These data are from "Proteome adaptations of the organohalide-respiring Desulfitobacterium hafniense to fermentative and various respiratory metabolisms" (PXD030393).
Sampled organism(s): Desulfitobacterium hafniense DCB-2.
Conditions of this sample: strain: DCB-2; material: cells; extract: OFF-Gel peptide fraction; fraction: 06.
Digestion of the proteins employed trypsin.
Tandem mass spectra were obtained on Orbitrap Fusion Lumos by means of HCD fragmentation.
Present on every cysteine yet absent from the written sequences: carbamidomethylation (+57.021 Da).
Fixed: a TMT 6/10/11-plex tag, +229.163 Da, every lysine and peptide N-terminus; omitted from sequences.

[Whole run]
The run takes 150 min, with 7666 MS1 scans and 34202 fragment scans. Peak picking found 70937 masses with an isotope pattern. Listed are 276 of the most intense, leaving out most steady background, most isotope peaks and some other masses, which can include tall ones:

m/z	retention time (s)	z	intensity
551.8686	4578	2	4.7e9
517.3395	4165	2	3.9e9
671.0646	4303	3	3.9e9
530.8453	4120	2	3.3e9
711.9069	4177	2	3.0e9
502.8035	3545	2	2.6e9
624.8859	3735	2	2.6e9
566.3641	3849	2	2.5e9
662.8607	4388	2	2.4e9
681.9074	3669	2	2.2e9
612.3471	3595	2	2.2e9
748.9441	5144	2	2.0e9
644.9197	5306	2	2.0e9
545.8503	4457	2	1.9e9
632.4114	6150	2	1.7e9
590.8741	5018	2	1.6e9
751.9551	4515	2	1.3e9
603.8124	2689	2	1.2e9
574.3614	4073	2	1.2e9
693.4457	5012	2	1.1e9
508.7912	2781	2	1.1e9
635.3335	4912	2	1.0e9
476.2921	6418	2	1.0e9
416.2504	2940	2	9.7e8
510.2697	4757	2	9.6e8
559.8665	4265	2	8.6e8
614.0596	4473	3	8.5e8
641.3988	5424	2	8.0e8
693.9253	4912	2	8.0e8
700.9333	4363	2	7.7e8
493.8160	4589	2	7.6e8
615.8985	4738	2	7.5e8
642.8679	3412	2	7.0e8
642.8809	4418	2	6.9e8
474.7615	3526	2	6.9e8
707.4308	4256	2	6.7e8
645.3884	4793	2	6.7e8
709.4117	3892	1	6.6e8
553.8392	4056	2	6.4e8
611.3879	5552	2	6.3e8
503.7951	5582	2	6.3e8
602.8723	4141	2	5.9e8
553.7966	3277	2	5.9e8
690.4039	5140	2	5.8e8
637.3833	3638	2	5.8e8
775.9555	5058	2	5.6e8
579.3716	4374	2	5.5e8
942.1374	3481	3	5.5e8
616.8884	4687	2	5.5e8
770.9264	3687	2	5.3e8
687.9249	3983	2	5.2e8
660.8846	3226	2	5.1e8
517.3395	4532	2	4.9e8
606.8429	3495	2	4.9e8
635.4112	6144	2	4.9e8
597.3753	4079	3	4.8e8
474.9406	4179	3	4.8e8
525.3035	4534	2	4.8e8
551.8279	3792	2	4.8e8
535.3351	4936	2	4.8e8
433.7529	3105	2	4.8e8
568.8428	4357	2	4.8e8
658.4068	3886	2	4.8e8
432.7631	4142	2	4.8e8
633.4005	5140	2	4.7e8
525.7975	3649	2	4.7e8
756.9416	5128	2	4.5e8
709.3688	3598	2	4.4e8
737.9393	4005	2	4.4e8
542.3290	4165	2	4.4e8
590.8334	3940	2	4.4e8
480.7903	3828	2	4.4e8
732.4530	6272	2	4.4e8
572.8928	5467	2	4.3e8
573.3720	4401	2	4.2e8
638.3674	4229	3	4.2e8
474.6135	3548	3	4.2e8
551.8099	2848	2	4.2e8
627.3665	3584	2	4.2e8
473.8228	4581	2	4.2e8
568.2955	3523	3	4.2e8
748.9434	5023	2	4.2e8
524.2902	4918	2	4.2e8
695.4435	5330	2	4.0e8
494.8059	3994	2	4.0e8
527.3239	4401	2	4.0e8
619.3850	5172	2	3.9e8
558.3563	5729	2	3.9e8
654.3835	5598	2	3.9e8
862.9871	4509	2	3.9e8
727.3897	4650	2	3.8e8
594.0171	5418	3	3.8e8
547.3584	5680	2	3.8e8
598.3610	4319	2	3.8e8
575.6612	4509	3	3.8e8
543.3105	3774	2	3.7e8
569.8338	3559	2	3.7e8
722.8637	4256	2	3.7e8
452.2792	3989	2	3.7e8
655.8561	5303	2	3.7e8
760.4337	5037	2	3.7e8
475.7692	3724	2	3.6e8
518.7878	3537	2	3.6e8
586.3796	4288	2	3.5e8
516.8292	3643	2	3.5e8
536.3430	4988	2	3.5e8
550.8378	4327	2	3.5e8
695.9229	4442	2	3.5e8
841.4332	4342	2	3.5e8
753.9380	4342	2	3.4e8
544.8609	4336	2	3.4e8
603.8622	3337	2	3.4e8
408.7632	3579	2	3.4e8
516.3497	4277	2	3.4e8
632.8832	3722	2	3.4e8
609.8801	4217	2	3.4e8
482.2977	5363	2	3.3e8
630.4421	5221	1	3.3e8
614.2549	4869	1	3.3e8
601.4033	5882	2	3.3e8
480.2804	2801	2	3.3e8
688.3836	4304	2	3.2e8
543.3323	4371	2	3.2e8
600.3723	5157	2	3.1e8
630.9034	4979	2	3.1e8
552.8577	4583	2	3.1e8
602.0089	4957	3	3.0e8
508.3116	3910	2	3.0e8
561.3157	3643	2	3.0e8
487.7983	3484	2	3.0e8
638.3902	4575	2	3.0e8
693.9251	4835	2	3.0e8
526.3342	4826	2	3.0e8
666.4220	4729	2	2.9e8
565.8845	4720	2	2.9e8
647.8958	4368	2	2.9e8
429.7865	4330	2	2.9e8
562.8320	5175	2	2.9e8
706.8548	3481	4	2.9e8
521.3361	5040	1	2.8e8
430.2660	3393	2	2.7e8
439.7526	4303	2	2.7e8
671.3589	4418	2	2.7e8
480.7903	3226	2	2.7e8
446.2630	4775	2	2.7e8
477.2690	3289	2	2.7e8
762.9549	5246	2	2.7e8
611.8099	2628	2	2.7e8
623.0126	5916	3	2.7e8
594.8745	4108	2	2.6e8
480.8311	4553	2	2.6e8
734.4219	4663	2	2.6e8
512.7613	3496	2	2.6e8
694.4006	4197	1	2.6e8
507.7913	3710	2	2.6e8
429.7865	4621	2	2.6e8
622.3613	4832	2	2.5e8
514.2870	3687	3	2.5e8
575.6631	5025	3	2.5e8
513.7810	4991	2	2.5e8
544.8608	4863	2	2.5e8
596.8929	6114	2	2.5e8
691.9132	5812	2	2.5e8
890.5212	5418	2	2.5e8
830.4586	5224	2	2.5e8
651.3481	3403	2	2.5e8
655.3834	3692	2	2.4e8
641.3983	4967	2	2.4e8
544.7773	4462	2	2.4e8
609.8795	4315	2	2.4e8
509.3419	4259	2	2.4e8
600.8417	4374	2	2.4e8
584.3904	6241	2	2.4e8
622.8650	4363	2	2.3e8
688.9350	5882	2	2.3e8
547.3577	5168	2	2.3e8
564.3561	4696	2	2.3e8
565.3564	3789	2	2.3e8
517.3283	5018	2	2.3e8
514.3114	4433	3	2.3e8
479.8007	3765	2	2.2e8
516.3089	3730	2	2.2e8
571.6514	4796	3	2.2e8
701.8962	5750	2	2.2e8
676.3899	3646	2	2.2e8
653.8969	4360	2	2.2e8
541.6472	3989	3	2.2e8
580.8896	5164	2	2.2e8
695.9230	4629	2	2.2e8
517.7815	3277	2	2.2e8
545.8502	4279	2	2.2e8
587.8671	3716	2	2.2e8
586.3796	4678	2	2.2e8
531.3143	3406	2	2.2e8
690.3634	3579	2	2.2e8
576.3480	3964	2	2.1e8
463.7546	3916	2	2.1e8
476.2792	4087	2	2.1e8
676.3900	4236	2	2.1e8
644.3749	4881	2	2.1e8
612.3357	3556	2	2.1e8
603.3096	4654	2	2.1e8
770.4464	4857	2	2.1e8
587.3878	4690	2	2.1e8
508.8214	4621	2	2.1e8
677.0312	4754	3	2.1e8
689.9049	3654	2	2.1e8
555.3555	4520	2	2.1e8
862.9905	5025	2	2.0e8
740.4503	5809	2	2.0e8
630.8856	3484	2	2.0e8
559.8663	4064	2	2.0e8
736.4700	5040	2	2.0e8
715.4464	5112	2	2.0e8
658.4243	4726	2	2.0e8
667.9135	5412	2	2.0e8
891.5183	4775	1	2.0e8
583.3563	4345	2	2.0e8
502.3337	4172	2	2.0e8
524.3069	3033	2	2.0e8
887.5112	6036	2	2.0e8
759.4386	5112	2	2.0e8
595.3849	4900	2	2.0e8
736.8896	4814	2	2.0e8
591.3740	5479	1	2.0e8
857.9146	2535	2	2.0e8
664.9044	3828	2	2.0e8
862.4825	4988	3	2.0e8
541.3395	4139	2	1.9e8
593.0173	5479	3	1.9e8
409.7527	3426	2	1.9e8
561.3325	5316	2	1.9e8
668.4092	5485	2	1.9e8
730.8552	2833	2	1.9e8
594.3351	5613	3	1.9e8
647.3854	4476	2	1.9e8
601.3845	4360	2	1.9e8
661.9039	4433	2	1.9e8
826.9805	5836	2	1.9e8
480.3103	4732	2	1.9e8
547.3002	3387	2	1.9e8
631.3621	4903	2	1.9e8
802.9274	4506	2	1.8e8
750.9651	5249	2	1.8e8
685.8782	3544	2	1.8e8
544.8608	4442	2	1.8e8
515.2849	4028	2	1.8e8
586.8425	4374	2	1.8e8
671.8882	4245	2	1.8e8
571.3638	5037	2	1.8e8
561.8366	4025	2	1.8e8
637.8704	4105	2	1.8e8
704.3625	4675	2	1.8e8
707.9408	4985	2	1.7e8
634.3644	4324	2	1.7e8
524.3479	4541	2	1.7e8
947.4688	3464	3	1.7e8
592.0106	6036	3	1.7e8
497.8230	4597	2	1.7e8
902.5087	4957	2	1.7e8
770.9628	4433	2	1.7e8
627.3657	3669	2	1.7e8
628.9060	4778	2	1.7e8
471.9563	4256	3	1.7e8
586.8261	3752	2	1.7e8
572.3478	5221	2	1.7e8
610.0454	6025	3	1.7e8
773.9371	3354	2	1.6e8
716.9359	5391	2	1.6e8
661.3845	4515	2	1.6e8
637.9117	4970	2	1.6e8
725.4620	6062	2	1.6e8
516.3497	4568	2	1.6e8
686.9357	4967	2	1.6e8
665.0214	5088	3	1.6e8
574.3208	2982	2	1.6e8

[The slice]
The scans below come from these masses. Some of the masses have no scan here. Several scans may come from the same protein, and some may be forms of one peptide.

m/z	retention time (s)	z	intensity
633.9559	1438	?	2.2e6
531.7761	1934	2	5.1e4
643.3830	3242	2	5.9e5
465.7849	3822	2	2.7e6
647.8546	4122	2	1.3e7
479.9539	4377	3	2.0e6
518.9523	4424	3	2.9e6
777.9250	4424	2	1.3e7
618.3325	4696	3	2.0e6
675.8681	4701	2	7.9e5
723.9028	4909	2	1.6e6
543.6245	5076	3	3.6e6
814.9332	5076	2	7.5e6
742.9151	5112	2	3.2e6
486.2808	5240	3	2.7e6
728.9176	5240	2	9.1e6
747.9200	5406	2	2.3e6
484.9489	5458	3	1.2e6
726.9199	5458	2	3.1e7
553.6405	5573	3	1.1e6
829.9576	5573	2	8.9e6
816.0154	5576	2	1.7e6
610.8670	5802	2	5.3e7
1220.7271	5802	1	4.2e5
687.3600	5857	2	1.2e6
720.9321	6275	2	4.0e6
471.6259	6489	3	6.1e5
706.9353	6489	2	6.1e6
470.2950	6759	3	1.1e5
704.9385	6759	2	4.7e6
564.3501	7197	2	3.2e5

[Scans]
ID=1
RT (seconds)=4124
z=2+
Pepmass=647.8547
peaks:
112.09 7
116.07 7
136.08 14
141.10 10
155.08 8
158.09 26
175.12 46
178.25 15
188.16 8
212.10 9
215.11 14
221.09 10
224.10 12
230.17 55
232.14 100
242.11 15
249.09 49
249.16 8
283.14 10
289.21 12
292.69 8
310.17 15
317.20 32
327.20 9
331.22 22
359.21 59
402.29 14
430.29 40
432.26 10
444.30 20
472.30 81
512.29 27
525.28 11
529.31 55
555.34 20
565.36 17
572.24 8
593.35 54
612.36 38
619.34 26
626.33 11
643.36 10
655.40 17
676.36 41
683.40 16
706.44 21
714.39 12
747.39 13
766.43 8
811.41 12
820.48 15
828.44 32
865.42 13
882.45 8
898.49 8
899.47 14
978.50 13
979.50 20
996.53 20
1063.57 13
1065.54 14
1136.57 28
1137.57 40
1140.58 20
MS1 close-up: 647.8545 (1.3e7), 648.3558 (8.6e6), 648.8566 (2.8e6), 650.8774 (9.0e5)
Interpretation: SLYLNQDGR 99%
Ion assignments:
* 112.09 = Imm-R-NH3
* 136.08 = Imm-Y
* 158.09 = y1-NH3+
* 175.12 = y1+
* 215.11 = y2-NH3+
* 230.17 = whole tag
* 232.14 = y2+
* 289.21 = a1+
* 317.20 = b1+
* 402.29 = a2+
* 430.29 = b2+
* 565.36 = a3+
* 572.24 = y5-NH3+
* 593.35 = b3+
* 706.44 = b4+
* 820.48 = b5+
* 865.42 = y7+
* 978.50 = y8+
* 1063.57 = b7+

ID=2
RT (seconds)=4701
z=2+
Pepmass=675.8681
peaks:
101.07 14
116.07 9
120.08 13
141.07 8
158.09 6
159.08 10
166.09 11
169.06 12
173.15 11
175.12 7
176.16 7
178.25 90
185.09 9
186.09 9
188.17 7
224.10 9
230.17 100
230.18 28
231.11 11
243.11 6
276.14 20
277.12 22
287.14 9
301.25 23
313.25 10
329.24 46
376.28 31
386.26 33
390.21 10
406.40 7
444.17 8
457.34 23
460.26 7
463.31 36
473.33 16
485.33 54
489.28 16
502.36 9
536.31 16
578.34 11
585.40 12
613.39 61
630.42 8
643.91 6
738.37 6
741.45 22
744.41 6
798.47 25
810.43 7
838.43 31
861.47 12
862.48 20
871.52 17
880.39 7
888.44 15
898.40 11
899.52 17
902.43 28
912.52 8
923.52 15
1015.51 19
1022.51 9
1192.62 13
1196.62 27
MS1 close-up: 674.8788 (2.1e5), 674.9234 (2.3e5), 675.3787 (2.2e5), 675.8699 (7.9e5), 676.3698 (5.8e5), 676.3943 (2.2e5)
Interpretation: VGVQQGTTGQF 99%
Ion assignments:
* 101.07 = Imm-Q
* 120.08 = Imm-F
* 166.09 = y1+
* 230.17 = whole tag
* 276.14 = y2-H2O+
* 277.12 = y2-NH3+
* 287.14 = internal-QGT
* 301.25 = a1+
* 329.24 = b1+
* 386.26 = b2+
* 457.34 = a3+
* 485.33 = b3+
* 585.40 = a4+
* 613.39 = b4+
* 741.45 = b5+
* 798.47 = b6+
* 871.52 = a7+
* 899.52 = b7+
* 1022.51 = y10+

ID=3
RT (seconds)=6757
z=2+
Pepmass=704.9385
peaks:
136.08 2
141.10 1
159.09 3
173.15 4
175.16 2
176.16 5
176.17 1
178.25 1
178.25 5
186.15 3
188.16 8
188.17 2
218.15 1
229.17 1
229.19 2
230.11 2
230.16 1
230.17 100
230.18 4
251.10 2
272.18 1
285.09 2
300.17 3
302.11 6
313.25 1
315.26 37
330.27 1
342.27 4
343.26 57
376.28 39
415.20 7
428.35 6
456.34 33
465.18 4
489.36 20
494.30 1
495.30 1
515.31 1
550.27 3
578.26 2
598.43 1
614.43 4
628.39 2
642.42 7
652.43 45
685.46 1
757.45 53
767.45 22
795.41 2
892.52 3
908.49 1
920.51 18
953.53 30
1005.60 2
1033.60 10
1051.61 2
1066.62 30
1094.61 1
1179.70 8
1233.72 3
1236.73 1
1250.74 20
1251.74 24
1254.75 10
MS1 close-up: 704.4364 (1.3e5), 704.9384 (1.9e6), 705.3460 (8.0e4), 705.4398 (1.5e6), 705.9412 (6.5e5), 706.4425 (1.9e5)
Interpretation: IIWDYIK 99%
Ion assignments:
* 136.08 = Imm-Y
* 159.09 = Imm-W
* 230.17 = whole tag
* 272.18 = internal-IW-CO
* 300.17 = internal-IW
* 302.11 = internal-WD
* 315.26 = a1+
* 343.26 = b1+
* 376.28 = y1+
* 415.20 = internal-IWD
* 428.35 = a2+
* 456.34 = b2+
* 465.18 = internal-WDY
* 489.36 = y2+
* 578.26 = internal-IWDY
* 614.43 = a3+
* 642.42 = b3+
* 652.43 = y3+
* 757.45 = b4+
* 767.45 = y4+
* 892.52 = a5+
* 920.51 = b5+
* 953.53 = y5+
* 1005.60 = a6+
* 1033.60 = b6+
* 1066.62 = y6+

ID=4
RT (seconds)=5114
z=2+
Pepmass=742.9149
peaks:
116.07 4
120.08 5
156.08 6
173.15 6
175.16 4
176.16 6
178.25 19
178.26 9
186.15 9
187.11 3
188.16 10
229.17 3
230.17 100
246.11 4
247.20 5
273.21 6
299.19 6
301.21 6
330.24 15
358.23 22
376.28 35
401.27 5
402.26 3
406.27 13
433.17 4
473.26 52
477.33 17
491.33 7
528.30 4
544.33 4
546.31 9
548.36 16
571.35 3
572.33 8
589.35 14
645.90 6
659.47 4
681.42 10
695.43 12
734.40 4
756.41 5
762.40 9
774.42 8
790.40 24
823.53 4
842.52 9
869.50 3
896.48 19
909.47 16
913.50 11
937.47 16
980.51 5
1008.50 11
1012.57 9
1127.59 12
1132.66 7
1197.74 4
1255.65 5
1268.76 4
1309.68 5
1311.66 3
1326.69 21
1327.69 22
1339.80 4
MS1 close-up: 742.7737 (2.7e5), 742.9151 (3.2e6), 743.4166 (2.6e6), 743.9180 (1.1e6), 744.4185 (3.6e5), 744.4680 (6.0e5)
Interpretation: QDVW[+31.9898]FATK 90%
Ion assignments:
* 120.08 = Imm-F
* 230.17 = whole tag
* 330.24 = a1+
* 358.23 = b1+
* 376.28 = y1+
* 433.17 = internal-DVW[+31.9898]
* 473.26 = b2+
* 477.33 = y2+
* 544.33 = a3+
* 548.36 = y3+
* 572.33 = b3+
* 695.43 = y4+
* 734.40 = p-NH3++
* 762.40 = a4+
* 790.40 = b4+
* 896.48 = y5-NH3+
* 909.47 = a5+
* 913.50 = y5+
* 937.47 = b5+
* 980.51 = a6+
* 1008.50 = b6+
* 1012.57 = y6+
* 1127.59 = y7+

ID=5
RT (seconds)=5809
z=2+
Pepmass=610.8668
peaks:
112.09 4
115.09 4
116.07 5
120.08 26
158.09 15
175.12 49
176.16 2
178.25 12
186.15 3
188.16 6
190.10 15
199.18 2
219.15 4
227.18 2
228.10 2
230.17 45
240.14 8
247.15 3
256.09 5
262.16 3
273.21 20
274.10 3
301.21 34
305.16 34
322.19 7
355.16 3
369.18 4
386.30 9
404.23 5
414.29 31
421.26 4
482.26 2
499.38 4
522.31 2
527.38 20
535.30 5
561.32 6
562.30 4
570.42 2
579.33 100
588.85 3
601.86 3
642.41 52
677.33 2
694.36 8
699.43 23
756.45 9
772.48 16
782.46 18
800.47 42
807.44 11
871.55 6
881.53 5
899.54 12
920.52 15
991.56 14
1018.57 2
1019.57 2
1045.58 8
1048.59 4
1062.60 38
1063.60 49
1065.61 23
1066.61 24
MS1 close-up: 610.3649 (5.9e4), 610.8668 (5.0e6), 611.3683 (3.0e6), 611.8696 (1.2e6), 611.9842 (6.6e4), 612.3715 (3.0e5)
Interpretation: ALLDGTVFR 99%
Ion assignments:
* 112.09 = Imm-R-NH3
* 120.08 = Imm-F
* 158.09 = y1-NH3+
* 175.12 = y1+
* 199.18 = internal-LL-CO
* 219.15 = internal-VF-CO
* 227.18 = internal-LL
* 230.17 = whole tag
* 247.15 = internal-VF
* 256.09 = internal-DGT-H2O
* 273.21 = a1+
* 274.10 = internal-DGT
* 301.21 = b1+
* 305.16 = y2-NH3+
* 322.19 = y2+
* 386.30 = a2+
* 404.23 = y3-NH3+
* 414.29 = b2+
* 421.26 = y3+
* 499.38 = a3+
* 522.31 = y4+
* 527.38 = b3+
* 561.32 = y5-H2O+
* 562.30 = y5-NH3+
* 579.33 = y5+
* 601.86 = p-H2O++
* 642.41 = b4+
* 677.33 = y6-NH3+
* 694.36 = y6+
* 699.43 = b5+
* 772.48 = a6+
* 782.46 = b6-H2O+
* 800.47 = b6+
* 807.44 = y7+
* 871.55 = a7+
* 881.53 = b7-H2O+
* 899.54 = b7+
* 920.52 = y8+

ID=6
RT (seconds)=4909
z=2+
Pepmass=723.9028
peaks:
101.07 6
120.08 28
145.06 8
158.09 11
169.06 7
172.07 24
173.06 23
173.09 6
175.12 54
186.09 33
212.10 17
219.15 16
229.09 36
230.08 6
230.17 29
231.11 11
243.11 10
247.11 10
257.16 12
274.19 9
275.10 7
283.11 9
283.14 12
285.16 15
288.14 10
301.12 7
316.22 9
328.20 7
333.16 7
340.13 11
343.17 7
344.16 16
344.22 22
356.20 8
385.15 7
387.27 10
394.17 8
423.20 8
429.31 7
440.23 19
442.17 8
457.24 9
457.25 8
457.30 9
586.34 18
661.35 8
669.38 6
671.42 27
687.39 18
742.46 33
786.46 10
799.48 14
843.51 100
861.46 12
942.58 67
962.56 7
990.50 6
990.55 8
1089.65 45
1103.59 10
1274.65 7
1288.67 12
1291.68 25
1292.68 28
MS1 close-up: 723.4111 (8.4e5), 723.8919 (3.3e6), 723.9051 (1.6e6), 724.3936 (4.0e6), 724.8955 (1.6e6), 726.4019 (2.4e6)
Interpretation: NLETVGFPNAR 99%
Ion assignments:
* 120.08 = Imm-F
* 158.09 = y1-NH3+
* 175.12 = y1+
* 230.17 = whole tag
* 283.14 = internal-PNA
* 316.22 = a1+
* 343.17 = y3-NH3+
* 344.22 = b1+
* 429.31 = a2+
* 440.23 = y4-NH3+
* 457.25 = y4+
* 457.30 = b2+
* 586.34 = b3+
* 661.35 = y6+
* 669.38 = b4-H2O+
* 687.39 = b4+
* 786.46 = b5+
* 861.46 = y8+
* 962.56 = a7+
* 990.50 = y9+
* 990.55 = b7+
* 1103.59 = y10+

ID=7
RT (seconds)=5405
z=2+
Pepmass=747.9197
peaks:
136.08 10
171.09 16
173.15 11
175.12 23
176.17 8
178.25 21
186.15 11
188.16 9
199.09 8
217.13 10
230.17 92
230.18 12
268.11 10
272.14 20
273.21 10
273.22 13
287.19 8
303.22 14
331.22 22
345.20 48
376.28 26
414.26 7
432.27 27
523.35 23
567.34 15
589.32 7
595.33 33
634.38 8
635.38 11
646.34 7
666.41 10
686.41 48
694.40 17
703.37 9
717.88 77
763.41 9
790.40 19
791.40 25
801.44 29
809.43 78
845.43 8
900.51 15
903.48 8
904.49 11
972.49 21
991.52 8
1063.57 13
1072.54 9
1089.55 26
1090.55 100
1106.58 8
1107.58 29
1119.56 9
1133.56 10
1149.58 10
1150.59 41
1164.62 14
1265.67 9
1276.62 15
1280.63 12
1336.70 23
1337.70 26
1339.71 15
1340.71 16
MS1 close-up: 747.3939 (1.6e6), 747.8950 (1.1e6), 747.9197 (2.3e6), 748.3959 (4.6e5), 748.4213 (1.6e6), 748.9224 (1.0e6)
Interpretation: TTYVDYFK 99%
Ion assignments:
* 136.08 = Imm-Y
* 230.17 = whole tag
* 303.22 = a1+
* 331.22 = b1+
* 376.28 = y1+
* 414.26 = b2-H2O+
* 432.27 = b2+
* 523.35 = y2+
* 567.34 = a3+
* 595.33 = b3+
* 666.41 = a4+
* 686.41 = y3+
* 694.40 = b4+
* 801.44 = y4+
* 809.43 = b5+
* 900.51 = y5+
* 972.49 = b6+
* 1063.57 = y6+
* 1119.56 = b7+
* 1164.62 = y7+

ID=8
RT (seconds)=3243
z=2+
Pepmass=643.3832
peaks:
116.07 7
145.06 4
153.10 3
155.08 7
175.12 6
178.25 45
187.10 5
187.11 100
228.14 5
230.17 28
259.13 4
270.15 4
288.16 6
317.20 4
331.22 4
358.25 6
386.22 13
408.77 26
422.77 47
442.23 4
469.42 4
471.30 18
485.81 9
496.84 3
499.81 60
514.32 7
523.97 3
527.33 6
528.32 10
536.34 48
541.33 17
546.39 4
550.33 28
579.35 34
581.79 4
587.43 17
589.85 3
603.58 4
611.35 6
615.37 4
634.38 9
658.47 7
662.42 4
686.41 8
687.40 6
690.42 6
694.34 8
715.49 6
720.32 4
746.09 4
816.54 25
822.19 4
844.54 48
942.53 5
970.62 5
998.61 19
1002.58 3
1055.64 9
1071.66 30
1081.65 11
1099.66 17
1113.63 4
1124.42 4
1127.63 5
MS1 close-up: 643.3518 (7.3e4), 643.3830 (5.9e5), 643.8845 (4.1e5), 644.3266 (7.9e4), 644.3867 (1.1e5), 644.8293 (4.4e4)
Interpretation: KAGEPGTPA 95%
Ion assignments:
* 155.08 = internal-PG
* 187.11 = y2+
* 230.17 = whole tag
* 270.15 = y3-H2O+
* 288.16 = y3+
* 422.77 = b4++
* 442.23 = y5+
* 471.30 = b5++
* 499.81 = b6++
* 541.33 = b7-H2O++
* 550.33 = b7++
* 587.43 = b1+
* 589.85 = b8-H2O++
* 634.38 = p-H2O++
* 658.47 = b2+
* 715.49 = b3+
* 816.54 = a4+
* 844.54 = b4+
* 970.62 = a6+
* 998.61 = b6+
* 1071.66 = a7+
* 1081.65 = b7-H2O+
* 1099.66 = b7+

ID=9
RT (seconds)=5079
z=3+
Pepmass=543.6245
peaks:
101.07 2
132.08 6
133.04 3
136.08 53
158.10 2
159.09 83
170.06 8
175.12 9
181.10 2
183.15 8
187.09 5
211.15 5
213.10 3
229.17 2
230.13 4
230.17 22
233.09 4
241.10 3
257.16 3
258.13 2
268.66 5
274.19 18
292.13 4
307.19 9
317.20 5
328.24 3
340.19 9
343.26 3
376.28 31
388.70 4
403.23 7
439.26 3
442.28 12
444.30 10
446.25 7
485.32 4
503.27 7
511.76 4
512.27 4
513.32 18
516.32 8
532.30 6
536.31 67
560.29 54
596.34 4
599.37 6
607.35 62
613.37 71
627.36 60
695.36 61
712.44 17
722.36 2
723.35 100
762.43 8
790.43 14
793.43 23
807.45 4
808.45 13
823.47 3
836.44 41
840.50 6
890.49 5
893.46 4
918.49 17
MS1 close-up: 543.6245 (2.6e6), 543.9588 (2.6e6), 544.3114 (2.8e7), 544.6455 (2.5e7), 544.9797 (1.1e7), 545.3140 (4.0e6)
Interpretation: SEGGYIWACK 99%
Ion assignments:
* 133.04 = Imm-C(cam)
* 136.08 = Imm-Y
* 159.09 = Imm-W
* 230.13 = internal-WA-CO
* 230.17 = whole tag
* 258.13 = internal-WA
* 268.66 = y2++
* 317.20 = b1+
* 376.28 = y1+
* 388.70 = y4-NH3++
* 446.25 = b2+
* 503.27 = b3+
* 532.30 = a4+
* 536.31 = y2+
* 560.29 = b4+
* 607.35 = y3+
* 695.36 = a5+
* 723.35 = b5+
* 793.43 = y4+
* 808.45 = a6+
* 836.44 = b6+
Probable co-eluting peptide: VGGANYQVPIEVR (3+, m/z 544.31): y1+ 175.12, y2+ 274.19, y3+ 403.23, y4+ 516.32, y5+ 613.37, y6+ 712.44, y7+ 840.50

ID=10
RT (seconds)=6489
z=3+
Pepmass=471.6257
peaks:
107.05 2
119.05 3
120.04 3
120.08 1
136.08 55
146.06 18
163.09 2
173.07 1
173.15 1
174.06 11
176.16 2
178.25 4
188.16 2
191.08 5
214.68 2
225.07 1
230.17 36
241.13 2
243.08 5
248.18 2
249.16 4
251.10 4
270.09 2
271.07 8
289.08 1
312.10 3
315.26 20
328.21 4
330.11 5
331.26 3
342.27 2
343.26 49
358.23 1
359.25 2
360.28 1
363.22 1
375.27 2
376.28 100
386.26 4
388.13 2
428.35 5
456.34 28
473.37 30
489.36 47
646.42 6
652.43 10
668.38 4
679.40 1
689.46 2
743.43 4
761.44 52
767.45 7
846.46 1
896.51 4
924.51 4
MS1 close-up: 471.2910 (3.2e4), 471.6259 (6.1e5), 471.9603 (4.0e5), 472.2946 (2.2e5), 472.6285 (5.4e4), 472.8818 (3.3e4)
Compared with scan 3, this peptide measures about 3.99 Da heavier. Recurring here: that scan's b1+, b2+, y1+, y2+, y3+ and y4+. Shifted by that mass: scan 3's b3+ to 646.42, b4+ to 761.44, b5+ to 924.51.
Interpretation: IIW[+3.9949]DYIK 90%
Ion assignments:
* 136.08 = Imm-Y
* 230.17 = whole tag
* 315.26 = a1+
* 343.26 = b1+
* 359.25 = y1-NH3+
* 376.28 = y1+
* 428.35 = a2+
* 456.34 = b2+
* 489.36 = y2+
* 646.42 = b3+
* 652.43 = y3+
* 743.43 = b4-H2O+
* 761.44 = b4+
* 767.45 = y4+
* 896.51 = a5+
* 924.51 = b5+

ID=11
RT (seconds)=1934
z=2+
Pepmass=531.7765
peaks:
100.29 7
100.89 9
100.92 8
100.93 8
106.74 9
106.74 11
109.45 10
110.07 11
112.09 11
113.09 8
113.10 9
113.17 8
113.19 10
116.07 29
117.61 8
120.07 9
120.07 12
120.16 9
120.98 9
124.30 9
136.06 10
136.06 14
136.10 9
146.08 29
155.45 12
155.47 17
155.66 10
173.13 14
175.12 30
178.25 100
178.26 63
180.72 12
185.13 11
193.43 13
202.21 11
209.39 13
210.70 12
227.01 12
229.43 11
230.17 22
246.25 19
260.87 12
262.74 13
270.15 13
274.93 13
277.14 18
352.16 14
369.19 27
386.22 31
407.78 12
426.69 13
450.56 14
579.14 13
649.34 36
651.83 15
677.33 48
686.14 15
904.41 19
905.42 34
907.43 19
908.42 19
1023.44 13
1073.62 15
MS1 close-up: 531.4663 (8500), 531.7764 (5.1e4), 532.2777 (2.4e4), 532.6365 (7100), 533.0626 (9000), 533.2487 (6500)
Interpretation: no confident match

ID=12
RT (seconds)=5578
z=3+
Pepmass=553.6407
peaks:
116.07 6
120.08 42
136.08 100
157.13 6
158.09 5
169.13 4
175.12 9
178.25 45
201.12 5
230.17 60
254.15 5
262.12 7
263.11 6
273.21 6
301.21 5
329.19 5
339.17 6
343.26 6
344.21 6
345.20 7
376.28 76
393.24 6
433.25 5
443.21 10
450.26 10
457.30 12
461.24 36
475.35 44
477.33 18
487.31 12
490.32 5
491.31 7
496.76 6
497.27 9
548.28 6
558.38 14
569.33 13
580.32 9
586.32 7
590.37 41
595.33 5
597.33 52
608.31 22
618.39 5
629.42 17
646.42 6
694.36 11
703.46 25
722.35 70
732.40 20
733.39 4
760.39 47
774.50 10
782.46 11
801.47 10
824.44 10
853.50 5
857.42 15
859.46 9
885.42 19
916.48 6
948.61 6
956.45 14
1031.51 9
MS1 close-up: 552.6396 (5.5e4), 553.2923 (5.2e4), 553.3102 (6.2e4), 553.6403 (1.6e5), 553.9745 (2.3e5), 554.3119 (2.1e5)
Interpretation: ACFNYALDVK 99%
Ion assignments:
* 120.08 = Imm-F
* 136.08 = Imm-Y
* 230.17 = whole tag
* 262.12 = internal-FN
* 273.21 = a1+
* 301.21 = b1+
* 376.28 = y1+
* 433.25 = a2+
* 461.24 = b2+
* 475.35 = y2+
* 580.32 = a3+
* 590.37 = y3+
* 608.31 = b3+
* 694.36 = a4+
* 703.46 = y4+
* 722.35 = b4+
* 774.50 = y5+
* 857.42 = a5+
* 885.42 = b5+
* 956.45 = b6+

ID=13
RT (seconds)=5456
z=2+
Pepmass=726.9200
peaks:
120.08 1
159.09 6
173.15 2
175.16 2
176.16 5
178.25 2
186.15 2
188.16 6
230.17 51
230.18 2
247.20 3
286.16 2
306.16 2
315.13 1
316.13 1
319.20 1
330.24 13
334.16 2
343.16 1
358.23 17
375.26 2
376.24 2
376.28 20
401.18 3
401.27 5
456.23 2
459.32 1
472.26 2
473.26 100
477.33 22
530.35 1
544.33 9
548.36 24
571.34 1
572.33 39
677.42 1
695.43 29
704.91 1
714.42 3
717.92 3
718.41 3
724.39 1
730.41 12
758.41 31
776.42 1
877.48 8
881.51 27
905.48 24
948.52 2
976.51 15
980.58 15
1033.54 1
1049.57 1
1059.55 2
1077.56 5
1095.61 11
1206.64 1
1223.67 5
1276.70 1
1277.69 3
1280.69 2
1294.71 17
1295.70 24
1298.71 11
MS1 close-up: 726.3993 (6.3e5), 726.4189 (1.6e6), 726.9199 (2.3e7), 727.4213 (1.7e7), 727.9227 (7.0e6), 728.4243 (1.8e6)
Compared with scan 4, the neutral mass is about 31.99 Da lighter. Shared peaks include that scan's b1+, b2+, b3+, y1+, y2+, y3+ and y4+. Shifted by that mass: scan 4's b4+ to 758.41, b5+ to 905.48, b6+ to 976.51, y5+ to 881.51, y6+ to 980.58.
Interpretation: QDVWFATK 99%
Ion assignments:
* 120.08 = Imm-F
* 159.09 = Imm-W
* 230.17 = whole tag
* 286.16 = internal-VW
* 306.16 = internal-WF-CO
* 330.24 = a1+
* 334.16 = internal-WF
* 358.23 = b1+
* 376.28 = y1+
* 401.18 = internal-DVW
* 456.23 = b2-NH3+
* 459.32 = y2-H2O+
* 473.26 = b2+
* 477.33 = y2+
* 530.35 = y3-H2O+
* 544.33 = a3+
* 548.36 = y3+
* 572.33 = b3+
* 677.42 = y4-H2O+
* 695.43 = y4+
* 717.92 = p-H2O++
* 718.41 = p-NH3++
* 730.41 = a4+
* 758.41 = b4+
* 877.48 = a5+
* 881.51 = y5+
* 905.48 = b5+
* 948.52 = a6+
* 976.51 = b6+
* 980.58 = y6+
* 1049.57 = a7+
* 1059.55 = b7-H2O+
* 1077.56 = b7+
* 1095.61 = y7+

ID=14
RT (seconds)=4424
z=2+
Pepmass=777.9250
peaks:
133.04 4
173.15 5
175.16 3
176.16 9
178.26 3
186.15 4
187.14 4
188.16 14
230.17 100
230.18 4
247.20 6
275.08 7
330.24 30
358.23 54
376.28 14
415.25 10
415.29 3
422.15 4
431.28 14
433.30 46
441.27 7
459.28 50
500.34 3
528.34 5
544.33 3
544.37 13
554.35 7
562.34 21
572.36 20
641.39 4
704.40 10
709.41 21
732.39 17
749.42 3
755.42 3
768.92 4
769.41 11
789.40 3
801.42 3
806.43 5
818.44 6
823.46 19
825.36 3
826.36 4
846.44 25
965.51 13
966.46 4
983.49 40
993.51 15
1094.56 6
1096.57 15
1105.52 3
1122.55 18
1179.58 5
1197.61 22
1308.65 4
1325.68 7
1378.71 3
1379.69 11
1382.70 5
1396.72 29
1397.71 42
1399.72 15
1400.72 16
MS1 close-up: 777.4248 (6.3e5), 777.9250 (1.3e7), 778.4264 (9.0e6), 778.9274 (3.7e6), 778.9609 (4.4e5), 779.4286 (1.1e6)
Interpretation: QTICNFEGK 99%
Ion assignments:
* 133.04 = Imm-C(cam)
* 230.17 = whole tag
* 275.08 = internal-CN
* 330.24 = a1+
* 358.23 = b1+
* 376.28 = y1+
* 415.29 = y2-H2O+
* 422.15 = internal-CNF
* 431.28 = a2+
* 433.30 = y2+
* 441.27 = b2-H2O+
* 459.28 = b2+
* 544.33 = y3-H2O+
* 544.37 = a3+
* 554.35 = b3-H2O+
* 562.34 = y3+
* 572.36 = b3+
* 704.40 = a4+
* 709.41 = y4+
* 732.39 = b4+
* 768.92 = p-H2O++
* 769.41 = p-NH3++
* 806.43 = y5-NH3+
* 818.44 = a5+
* 823.46 = y5+
* 846.44 = b5+
* 965.51 = a6+
* 966.46 = y6-NH3+
* 983.49 = y6+
* 993.51 = b6+
* 1094.56 = a7+
* 1096.57 = y7+
* 1105.52 = b7-NH3+
* 1122.55 = b7+
* 1179.58 = b8+
* 1197.61 = y8+

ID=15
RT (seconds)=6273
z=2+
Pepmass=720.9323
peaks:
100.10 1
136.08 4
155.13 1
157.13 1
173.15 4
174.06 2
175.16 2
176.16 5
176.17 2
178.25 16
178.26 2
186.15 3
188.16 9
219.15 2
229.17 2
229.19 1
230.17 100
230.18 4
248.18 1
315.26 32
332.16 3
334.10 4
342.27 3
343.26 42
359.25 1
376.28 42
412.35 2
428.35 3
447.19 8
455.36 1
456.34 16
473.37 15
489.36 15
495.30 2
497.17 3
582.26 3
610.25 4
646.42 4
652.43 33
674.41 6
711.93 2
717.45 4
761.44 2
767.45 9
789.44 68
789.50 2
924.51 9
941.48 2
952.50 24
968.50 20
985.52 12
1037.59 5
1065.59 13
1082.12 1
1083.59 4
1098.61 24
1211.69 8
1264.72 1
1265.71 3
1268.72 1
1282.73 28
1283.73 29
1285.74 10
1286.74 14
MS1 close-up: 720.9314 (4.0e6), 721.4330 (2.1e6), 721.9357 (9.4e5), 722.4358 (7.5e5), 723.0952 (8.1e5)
Compared with scan 3, the neutral mass is about 31.99 Da heavier. The peaks in common include that scan's b1+, b2+, y1+, y2+, y3+ and y4+. Moved by the same mass: scan 3's b3+ to 674.41, b4+ to 789.44, b5+ to 952.50, b6+ to 1065.59, y5+ to 985.52.
Interpretation: IIW[+31.9898]DYIK 90%
Ion assignments:
* 136.08 = Imm-Y
* 230.17 = whole tag
* 315.26 = a1+
* 332.16 = internal-IW[+31.9898]
* 334.10 = internal-W[+31.9898]D
* 343.26 = b1+
* 359.25 = y1-NH3+
* 376.28 = y1+
* 428.35 = a2+
* 447.19 = internal-IW[+31.9898]D
* 456.34 = b2+
* 489.36 = y2+
* 497.17 = internal-W[+31.9898]DY
* 610.25 = internal-IW[+31.9898]DY
* 646.42 = a3+
* 652.43 = y3+
* 674.41 = b3+
* 711.93 = p-H2O++
* 761.44 = a4+
* 767.45 = y4+
* 789.44 = b4+
* 924.51 = a5+
* 952.50 = b5+
* 968.50 = y5-NH3+
* 985.52 = y5+
* 1037.59 = a6+
* 1065.59 = b6+
* 1098.61 = y6+

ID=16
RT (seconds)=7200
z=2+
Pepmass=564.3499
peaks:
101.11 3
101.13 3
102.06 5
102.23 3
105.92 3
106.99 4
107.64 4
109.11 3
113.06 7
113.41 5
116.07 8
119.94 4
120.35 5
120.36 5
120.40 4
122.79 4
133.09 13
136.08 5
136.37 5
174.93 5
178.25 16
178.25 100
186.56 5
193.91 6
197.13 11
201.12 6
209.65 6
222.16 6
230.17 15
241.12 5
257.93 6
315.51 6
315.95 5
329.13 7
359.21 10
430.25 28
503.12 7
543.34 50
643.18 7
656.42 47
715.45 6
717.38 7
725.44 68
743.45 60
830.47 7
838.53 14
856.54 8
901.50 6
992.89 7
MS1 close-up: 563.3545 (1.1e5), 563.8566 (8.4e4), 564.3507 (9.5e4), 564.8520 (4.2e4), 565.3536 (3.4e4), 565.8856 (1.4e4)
Interpretation: not identified

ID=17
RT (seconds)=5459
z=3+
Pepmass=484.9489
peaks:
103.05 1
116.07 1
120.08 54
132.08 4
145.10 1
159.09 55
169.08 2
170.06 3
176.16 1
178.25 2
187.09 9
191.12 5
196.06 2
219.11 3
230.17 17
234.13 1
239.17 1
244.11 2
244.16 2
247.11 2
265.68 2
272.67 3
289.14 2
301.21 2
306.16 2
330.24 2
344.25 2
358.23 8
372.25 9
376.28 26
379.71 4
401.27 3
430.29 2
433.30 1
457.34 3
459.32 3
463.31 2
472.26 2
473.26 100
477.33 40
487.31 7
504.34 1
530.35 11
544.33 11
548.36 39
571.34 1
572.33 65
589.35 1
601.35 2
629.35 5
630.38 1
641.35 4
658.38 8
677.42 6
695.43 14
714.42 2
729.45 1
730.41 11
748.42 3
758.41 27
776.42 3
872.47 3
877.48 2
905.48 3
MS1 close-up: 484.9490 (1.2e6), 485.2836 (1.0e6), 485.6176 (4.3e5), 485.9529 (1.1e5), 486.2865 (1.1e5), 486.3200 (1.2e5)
The same neutral mass as scan 13, in a different charge state and at about the same time. Recurring here: scan 13's b2+, b3+, b4+, b5+, y1+, y2+, y3+ and y4+.
Interpretation: QDVWFATK 99%
Ion assignments:
* 120.08 = Imm-F
* 159.09 = Imm-W
* 191.12 = internal-FA-CO
* 219.11 = internal-FA
* 230.17 = whole tag
* 239.17 = y2++
* 265.68 = y3-H2O++
* 330.24 = a1+
* 358.23 = b1+
* 376.28 = y1+
* 459.32 = y2-H2O+
* 473.26 = b2+
* 477.33 = y2+
* 530.35 = y3-H2O+
* 544.33 = a3+
* 548.36 = y3+
* 572.33 = b3+
* 677.42 = y4-H2O+
* 695.43 = y4+
* 730.41 = a4+
* 758.41 = b4+
* 877.48 = a5+
* 905.48 = b5+

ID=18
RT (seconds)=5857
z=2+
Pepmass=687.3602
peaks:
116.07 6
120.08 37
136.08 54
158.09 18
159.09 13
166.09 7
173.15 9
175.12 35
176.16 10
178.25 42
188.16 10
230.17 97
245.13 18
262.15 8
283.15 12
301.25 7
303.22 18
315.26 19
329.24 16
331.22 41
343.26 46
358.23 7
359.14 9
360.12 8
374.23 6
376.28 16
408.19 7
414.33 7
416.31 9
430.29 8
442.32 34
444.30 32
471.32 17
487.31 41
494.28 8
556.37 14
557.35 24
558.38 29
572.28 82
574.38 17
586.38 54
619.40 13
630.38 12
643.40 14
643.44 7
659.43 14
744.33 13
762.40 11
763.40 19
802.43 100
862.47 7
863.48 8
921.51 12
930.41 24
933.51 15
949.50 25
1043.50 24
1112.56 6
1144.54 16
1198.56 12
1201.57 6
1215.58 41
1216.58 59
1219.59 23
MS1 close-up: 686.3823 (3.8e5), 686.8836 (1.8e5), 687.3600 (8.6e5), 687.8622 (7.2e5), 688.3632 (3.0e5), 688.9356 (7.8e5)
Interpretation: TLWGDFYSR 99%
Ion assignments:
* 120.08 = Imm-F
* 136.08 = Imm-Y
* 158.09 = y1-NH3+
* 159.09 = Imm-W
* 175.12 = y1+
* 230.17 = whole tag
* 245.13 = y2-NH3+
* 262.15 = y2+
* 303.22 = a1+
* 331.22 = b1+
* 359.14 = internal-WGD
* 408.19 = y3-NH3+
* 416.31 = a2+
* 444.30 = b2+
* 572.28 = y4+
* 630.38 = b3+
* 744.33 = y6+
* 802.43 = b5+
* 921.51 = a6+
* 930.41 = y7+
* 949.50 = b6+
* 1043.50 = y8+
* 1112.56 = b7+

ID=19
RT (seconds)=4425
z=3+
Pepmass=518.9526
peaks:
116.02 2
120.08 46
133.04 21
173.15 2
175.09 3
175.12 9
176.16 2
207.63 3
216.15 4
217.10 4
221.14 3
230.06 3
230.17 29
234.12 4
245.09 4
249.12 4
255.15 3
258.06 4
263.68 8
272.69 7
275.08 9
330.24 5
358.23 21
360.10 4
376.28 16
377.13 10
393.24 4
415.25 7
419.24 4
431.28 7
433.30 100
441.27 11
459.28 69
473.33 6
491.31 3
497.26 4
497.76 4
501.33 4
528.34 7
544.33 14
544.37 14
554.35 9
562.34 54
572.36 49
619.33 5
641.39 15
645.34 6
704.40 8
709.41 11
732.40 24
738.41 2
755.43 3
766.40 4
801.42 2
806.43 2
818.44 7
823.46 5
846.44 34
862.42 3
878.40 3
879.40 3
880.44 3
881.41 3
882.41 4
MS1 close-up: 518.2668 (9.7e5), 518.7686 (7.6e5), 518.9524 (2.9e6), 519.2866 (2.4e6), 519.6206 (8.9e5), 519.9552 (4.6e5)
Same neutral mass as scan 14, at another charge and at about the same time. Recurring here: scan 14's b3+, b4+, b5+, y1+, y2+, y3+, y4+ and y5+.
Interpretation: QTICNFEGK 99%
Ion assignments:
* 120.08 = Imm-F
* 133.04 = Imm-C(cam)
* 230.17 = whole tag
* 275.08 = internal-CN
* 330.24 = a1+
* 358.23 = b1+
* 376.28 = y1+
* 431.28 = a2+
* 433.30 = y2+
* 441.27 = b2-H2O+
* 459.28 = b2+
* 544.33 = y3-H2O+
* 544.37 = a3+
* 554.35 = b3-H2O+
* 562.34 = y3+
* 572.36 = b3+
* 704.40 = a4+
* 709.41 = y4+
* 732.40 = b4+
* 806.43 = y5-NH3+
* 818.44 = a5+
* 823.46 = y5+
* 846.44 = b5+

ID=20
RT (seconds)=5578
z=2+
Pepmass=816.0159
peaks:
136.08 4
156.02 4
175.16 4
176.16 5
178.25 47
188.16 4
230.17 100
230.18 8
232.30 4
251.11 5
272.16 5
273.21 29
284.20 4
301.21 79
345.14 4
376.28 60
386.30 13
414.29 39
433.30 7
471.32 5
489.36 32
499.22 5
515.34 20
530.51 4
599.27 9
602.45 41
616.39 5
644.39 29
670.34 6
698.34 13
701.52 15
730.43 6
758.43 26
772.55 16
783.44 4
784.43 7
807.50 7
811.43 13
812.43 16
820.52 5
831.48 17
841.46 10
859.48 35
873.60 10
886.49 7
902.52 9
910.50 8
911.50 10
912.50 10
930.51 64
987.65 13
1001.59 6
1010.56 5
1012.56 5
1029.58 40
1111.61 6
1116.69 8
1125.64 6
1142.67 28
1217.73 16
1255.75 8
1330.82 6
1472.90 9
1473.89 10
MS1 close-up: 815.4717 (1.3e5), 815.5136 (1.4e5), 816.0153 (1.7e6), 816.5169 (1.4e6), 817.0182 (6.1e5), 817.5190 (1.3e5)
Interpretation: AITENTAVLLK 99%
Ion assignments:
* 230.17 = whole tag
* 272.16 = internal-TAV
* 273.21 = a1+
* 284.20 = internal-AVL
* 301.21 = b1+
* 345.14 = internal-TEN
* 376.28 = y1+
* 386.30 = a2+
* 414.29 = b2+
* 489.36 = y2+
* 515.34 = b3+
* 602.45 = y3+
* 616.39 = a4+
* 644.39 = b4+
* 701.52 = y4+
* 730.43 = a5+
* 758.43 = b5+
* 772.55 = y5+
* 807.50 = p-NH3++
* 831.48 = a6+
* 841.46 = b6-H2O+
* 859.48 = b6+
* 873.60 = y6+
* 902.52 = a7+
* 912.50 = b7-H2O+
* 930.51 = b7+
* 987.65 = y7+
* 1001.59 = a8+
* 1012.56 = b8-NH3+
* 1029.58 = b8+
* 1116.69 = y8+
* 1125.64 = b9-NH3+
* 1142.67 = b9+
* 1217.73 = y9+
* 1255.75 = b10+
* 1330.82 = y10+

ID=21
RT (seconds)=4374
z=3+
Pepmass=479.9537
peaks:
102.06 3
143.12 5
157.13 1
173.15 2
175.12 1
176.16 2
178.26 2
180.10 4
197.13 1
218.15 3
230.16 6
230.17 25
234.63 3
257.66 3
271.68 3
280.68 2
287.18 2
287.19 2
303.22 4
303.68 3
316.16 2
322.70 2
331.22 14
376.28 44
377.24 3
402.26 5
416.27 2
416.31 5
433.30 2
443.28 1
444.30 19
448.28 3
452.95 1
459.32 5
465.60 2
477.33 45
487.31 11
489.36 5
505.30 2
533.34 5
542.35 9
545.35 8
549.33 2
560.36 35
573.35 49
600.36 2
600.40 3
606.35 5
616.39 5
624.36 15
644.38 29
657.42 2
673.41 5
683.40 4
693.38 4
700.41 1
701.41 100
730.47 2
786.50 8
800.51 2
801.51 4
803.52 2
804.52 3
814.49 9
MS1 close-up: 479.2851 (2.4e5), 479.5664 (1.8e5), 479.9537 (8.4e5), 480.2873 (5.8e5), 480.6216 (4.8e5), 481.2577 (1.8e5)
Interpretation: TIEAGIM[+15.9949]TK 99%
Ion assignments:
* 102.06 = Imm-E
* 230.16 = y2-H2O++
* 230.17 = whole tag
* 303.22 = a1+
* 303.68 = y3-H2O++
* 331.22 = b1+
* 376.28 = y1+
* 416.31 = a2+
* 444.30 = b2+
* 459.32 = y2-H2O+
* 477.33 = y2+
* 545.35 = a3+
* 560.36 = y3-CH4SO+
* 573.35 = b3+
* 606.35 = y3-H2O+
* 616.39 = a4+
* 624.36 = y3+
* 644.38 = b4+
* 673.41 = a5+
* 683.40 = b5-H2O+
* 701.41 = b5+
* 730.47 = y5-CH4SO+
* 786.50 = a6+
* 814.49 = b6+

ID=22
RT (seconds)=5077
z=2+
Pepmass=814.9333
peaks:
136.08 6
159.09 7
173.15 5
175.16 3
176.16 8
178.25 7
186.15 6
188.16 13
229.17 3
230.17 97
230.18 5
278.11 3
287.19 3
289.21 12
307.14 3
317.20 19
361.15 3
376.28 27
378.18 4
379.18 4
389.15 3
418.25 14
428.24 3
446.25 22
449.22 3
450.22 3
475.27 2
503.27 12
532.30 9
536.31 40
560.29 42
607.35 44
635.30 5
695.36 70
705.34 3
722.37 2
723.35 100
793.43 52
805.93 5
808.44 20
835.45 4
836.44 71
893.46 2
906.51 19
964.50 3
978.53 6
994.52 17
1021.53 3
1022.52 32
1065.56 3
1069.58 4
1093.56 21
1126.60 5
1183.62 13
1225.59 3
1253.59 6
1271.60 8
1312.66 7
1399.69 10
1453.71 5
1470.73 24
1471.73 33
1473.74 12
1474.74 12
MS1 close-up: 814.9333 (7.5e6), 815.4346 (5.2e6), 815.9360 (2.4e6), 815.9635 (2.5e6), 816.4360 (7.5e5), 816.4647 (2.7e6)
The same neutral mass as scan 9, in a different charge state and at about the same time. Shared peaks include scan 9's b3+, b4+, b5+, b6+, y1+, y2+, y3+ and y4+.
Interpretation: SEGGYIWACK 99%
Ion assignments:
* 136.08 = Imm-Y
* 159.09 = Imm-W
* 230.17 = whole tag
* 278.11 = internal-GGY
* 289.21 = a1+
* 317.20 = b1+
* 376.28 = y1+
* 418.25 = a2+
* 428.24 = b2-H2O+
* 446.25 = b2+
* 475.27 = a3+
* 503.27 = b3+
* 532.30 = a4+
* 536.31 = y2+
* 560.29 = b4+
* 607.35 = y3+
* 695.36 = a5+
* 705.34 = b5-H2O+
* 723.35 = b5+
* 793.43 = y4+
* 805.93 = p-H2O++
* 808.44 = a6+
* 836.44 = b6+
* 906.51 = y5+
* 994.52 = a7+
* 1022.52 = b7+
* 1065.56 = a8+
* 1069.58 = y6+
* 1093.56 = b8+
* 1126.60 = y7+
* 1183.62 = y8+
* 1225.59 = a9+
* 1253.59 = b9+
* 1312.66 = y9+

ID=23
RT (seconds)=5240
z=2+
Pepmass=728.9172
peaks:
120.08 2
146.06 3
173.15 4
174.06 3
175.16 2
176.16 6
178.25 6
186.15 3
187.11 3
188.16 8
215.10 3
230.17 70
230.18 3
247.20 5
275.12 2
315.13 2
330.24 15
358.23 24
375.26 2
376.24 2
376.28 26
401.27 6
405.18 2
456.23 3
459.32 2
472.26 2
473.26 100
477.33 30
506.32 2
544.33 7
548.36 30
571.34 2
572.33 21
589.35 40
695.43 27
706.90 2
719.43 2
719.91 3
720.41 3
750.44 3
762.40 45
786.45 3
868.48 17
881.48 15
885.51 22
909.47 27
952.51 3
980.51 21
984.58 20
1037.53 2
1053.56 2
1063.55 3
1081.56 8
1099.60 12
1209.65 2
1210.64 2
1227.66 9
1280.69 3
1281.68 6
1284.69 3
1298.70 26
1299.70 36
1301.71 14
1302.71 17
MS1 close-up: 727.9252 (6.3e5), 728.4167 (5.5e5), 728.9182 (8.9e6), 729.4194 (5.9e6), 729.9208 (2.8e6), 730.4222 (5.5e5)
Compared with scan 13, this peptide measures about 3.99 Da heavier. The peaks in common include scan 13's b1+, b2+, b3+, y1+, y2+, y3+ and y4+. Shifted by that mass: scan 13's b4+ to 762.40, b5+ to 909.47, b6+ to 980.51, b7+ to 1081.56, y5+ to 885.51.
Interpretation: QDVW[+3.9949]FATK 90%
Ion assignments:
* 120.08 = Imm-F
* 187.11 = internal-DV-CO
* 215.10 = internal-DV
* 230.17 = whole tag
* 330.24 = a1+
* 358.23 = b1+
* 376.28 = y1+
* 405.18 = internal-DVW[+3.9949]
* 456.23 = b2-NH3+
* 459.32 = y2-H2O+
* 473.26 = b2+
* 477.33 = y2+
* 544.33 = a3+
* 548.36 = y3+
* 572.33 = b3+
* 695.43 = y4+
* 719.91 = p-H2O++
* 720.41 = p-NH3++
* 762.40 = b4+
* 868.48 = y5-NH3+
* 881.48 = a5+
* 885.51 = y5+
* 909.47 = b5+
* 952.51 = a6+
* 980.51 = b6+
* 984.58 = y6+
* 1053.56 = a7+
* 1063.55 = b7-H2O+
* 1081.56 = b7+
* 1099.60 = y7+

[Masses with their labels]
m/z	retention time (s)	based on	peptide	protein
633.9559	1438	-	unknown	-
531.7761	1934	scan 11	unknown	-
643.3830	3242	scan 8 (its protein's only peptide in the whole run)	KAGEPGTPA	Major facilitator superfamily MFS_1 (B8G1J2) (rests on one peptide)
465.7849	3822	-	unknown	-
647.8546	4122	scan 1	SLYLNQDGR	GerMN domain-containing protein (B8FY72)
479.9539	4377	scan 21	TIEAGIM[+15.9949]TK	Isocitrate dehydrogenase [NADP] (B8FP50)
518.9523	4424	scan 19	QTICNFEGK	Isocitrate dehydrogenase [NADP] (B8FP50)
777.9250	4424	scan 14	QTICNFEGK	Isocitrate dehydrogenase [NADP] (B8FP50)
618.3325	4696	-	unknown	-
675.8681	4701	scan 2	VGVQQGTTGQF	Extracellular solute-binding protein family 3 (B8FYZ5)
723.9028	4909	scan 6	NLETVGFPNAR	4Fe-4S ferredoxin, iron-sulfur binding (B8G0Q6)
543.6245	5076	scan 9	SEGGYIWACK	Isocitrate dehydrogenase [NADP] (B8FP50)
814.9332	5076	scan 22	SEGGYIWACK	Isocitrate dehydrogenase [NADP] (B8FP50)
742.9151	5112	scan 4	QDVW[+31.9898]FATK	Isocitrate dehydrogenase [NADP] (B8FP50)
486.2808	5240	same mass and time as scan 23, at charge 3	QDVW[+3.9949]FATK	Isocitrate dehydrogenase [NADP] (B8FP50)
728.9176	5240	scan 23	QDVW[+3.9949]FATK	Isocitrate dehydrogenase [NADP] (B8FP50)
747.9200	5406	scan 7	TTYVDYFK	GerMN domain-containing protein (B8FY72)
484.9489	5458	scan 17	QDVWFATK	Isocitrate dehydrogenase [NADP] (B8FP50)
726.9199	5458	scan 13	QDVWFATK	Isocitrate dehydrogenase [NADP] (B8FP50)
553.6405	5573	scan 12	ACFNYALDVK	Isocitrate dehydrogenase [NADP] (B8FP50)
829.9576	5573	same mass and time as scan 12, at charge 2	ACFNYALDVK	Isocitrate dehydrogenase [NADP] (B8FP50)
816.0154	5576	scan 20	AITENTAVLLK	selA
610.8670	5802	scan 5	ALLDGTVFR	Isocitrate dehydrogenase [NADP] (B8FP50)
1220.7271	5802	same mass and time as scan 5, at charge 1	ALLDGTVFR	Isocitrate dehydrogenase [NADP] (B8FP50)
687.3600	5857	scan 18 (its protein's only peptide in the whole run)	TLWGDFYSR	tmk (rests on one peptide)
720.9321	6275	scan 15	IIW[+31.9898]DYIK	Isocitrate dehydrogenase [NADP] (B8FP50)
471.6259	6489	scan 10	IIW[+3.9949]DYIK	Isocitrate dehydrogenase [NADP] (B8FP50)
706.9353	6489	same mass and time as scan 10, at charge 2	IIW[+3.9949]DYIK	Isocitrate dehydrogenase [NADP] (B8FP50)
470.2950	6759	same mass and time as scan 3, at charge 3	IIWDYIK	Isocitrate dehydrogenase [NADP] (B8FP50)
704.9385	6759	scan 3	IIWDYIK	Isocitrate dehydrogenase [NADP] (B8FP50)
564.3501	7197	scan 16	unknown	-

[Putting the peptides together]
- Scans 1 and 7: 2 peptides of GerMN domain-containing protein (Dhaf_0896, B8FY72). These scans cover residues 72-79 and 276-284 of its 356 residues.
- Scans 3, 4, 5, 9, 10, 12, 13, 14, 15, 17, 19, 21, 22 and 23: 7 peptides of Isocitrate dehydrogenase [NADP] (Dhaf_1523, B8FP50). These scans cover residues 21-27, 101-109, 166-174, 193-210, 259-268 and 363-371 of its 403 residues.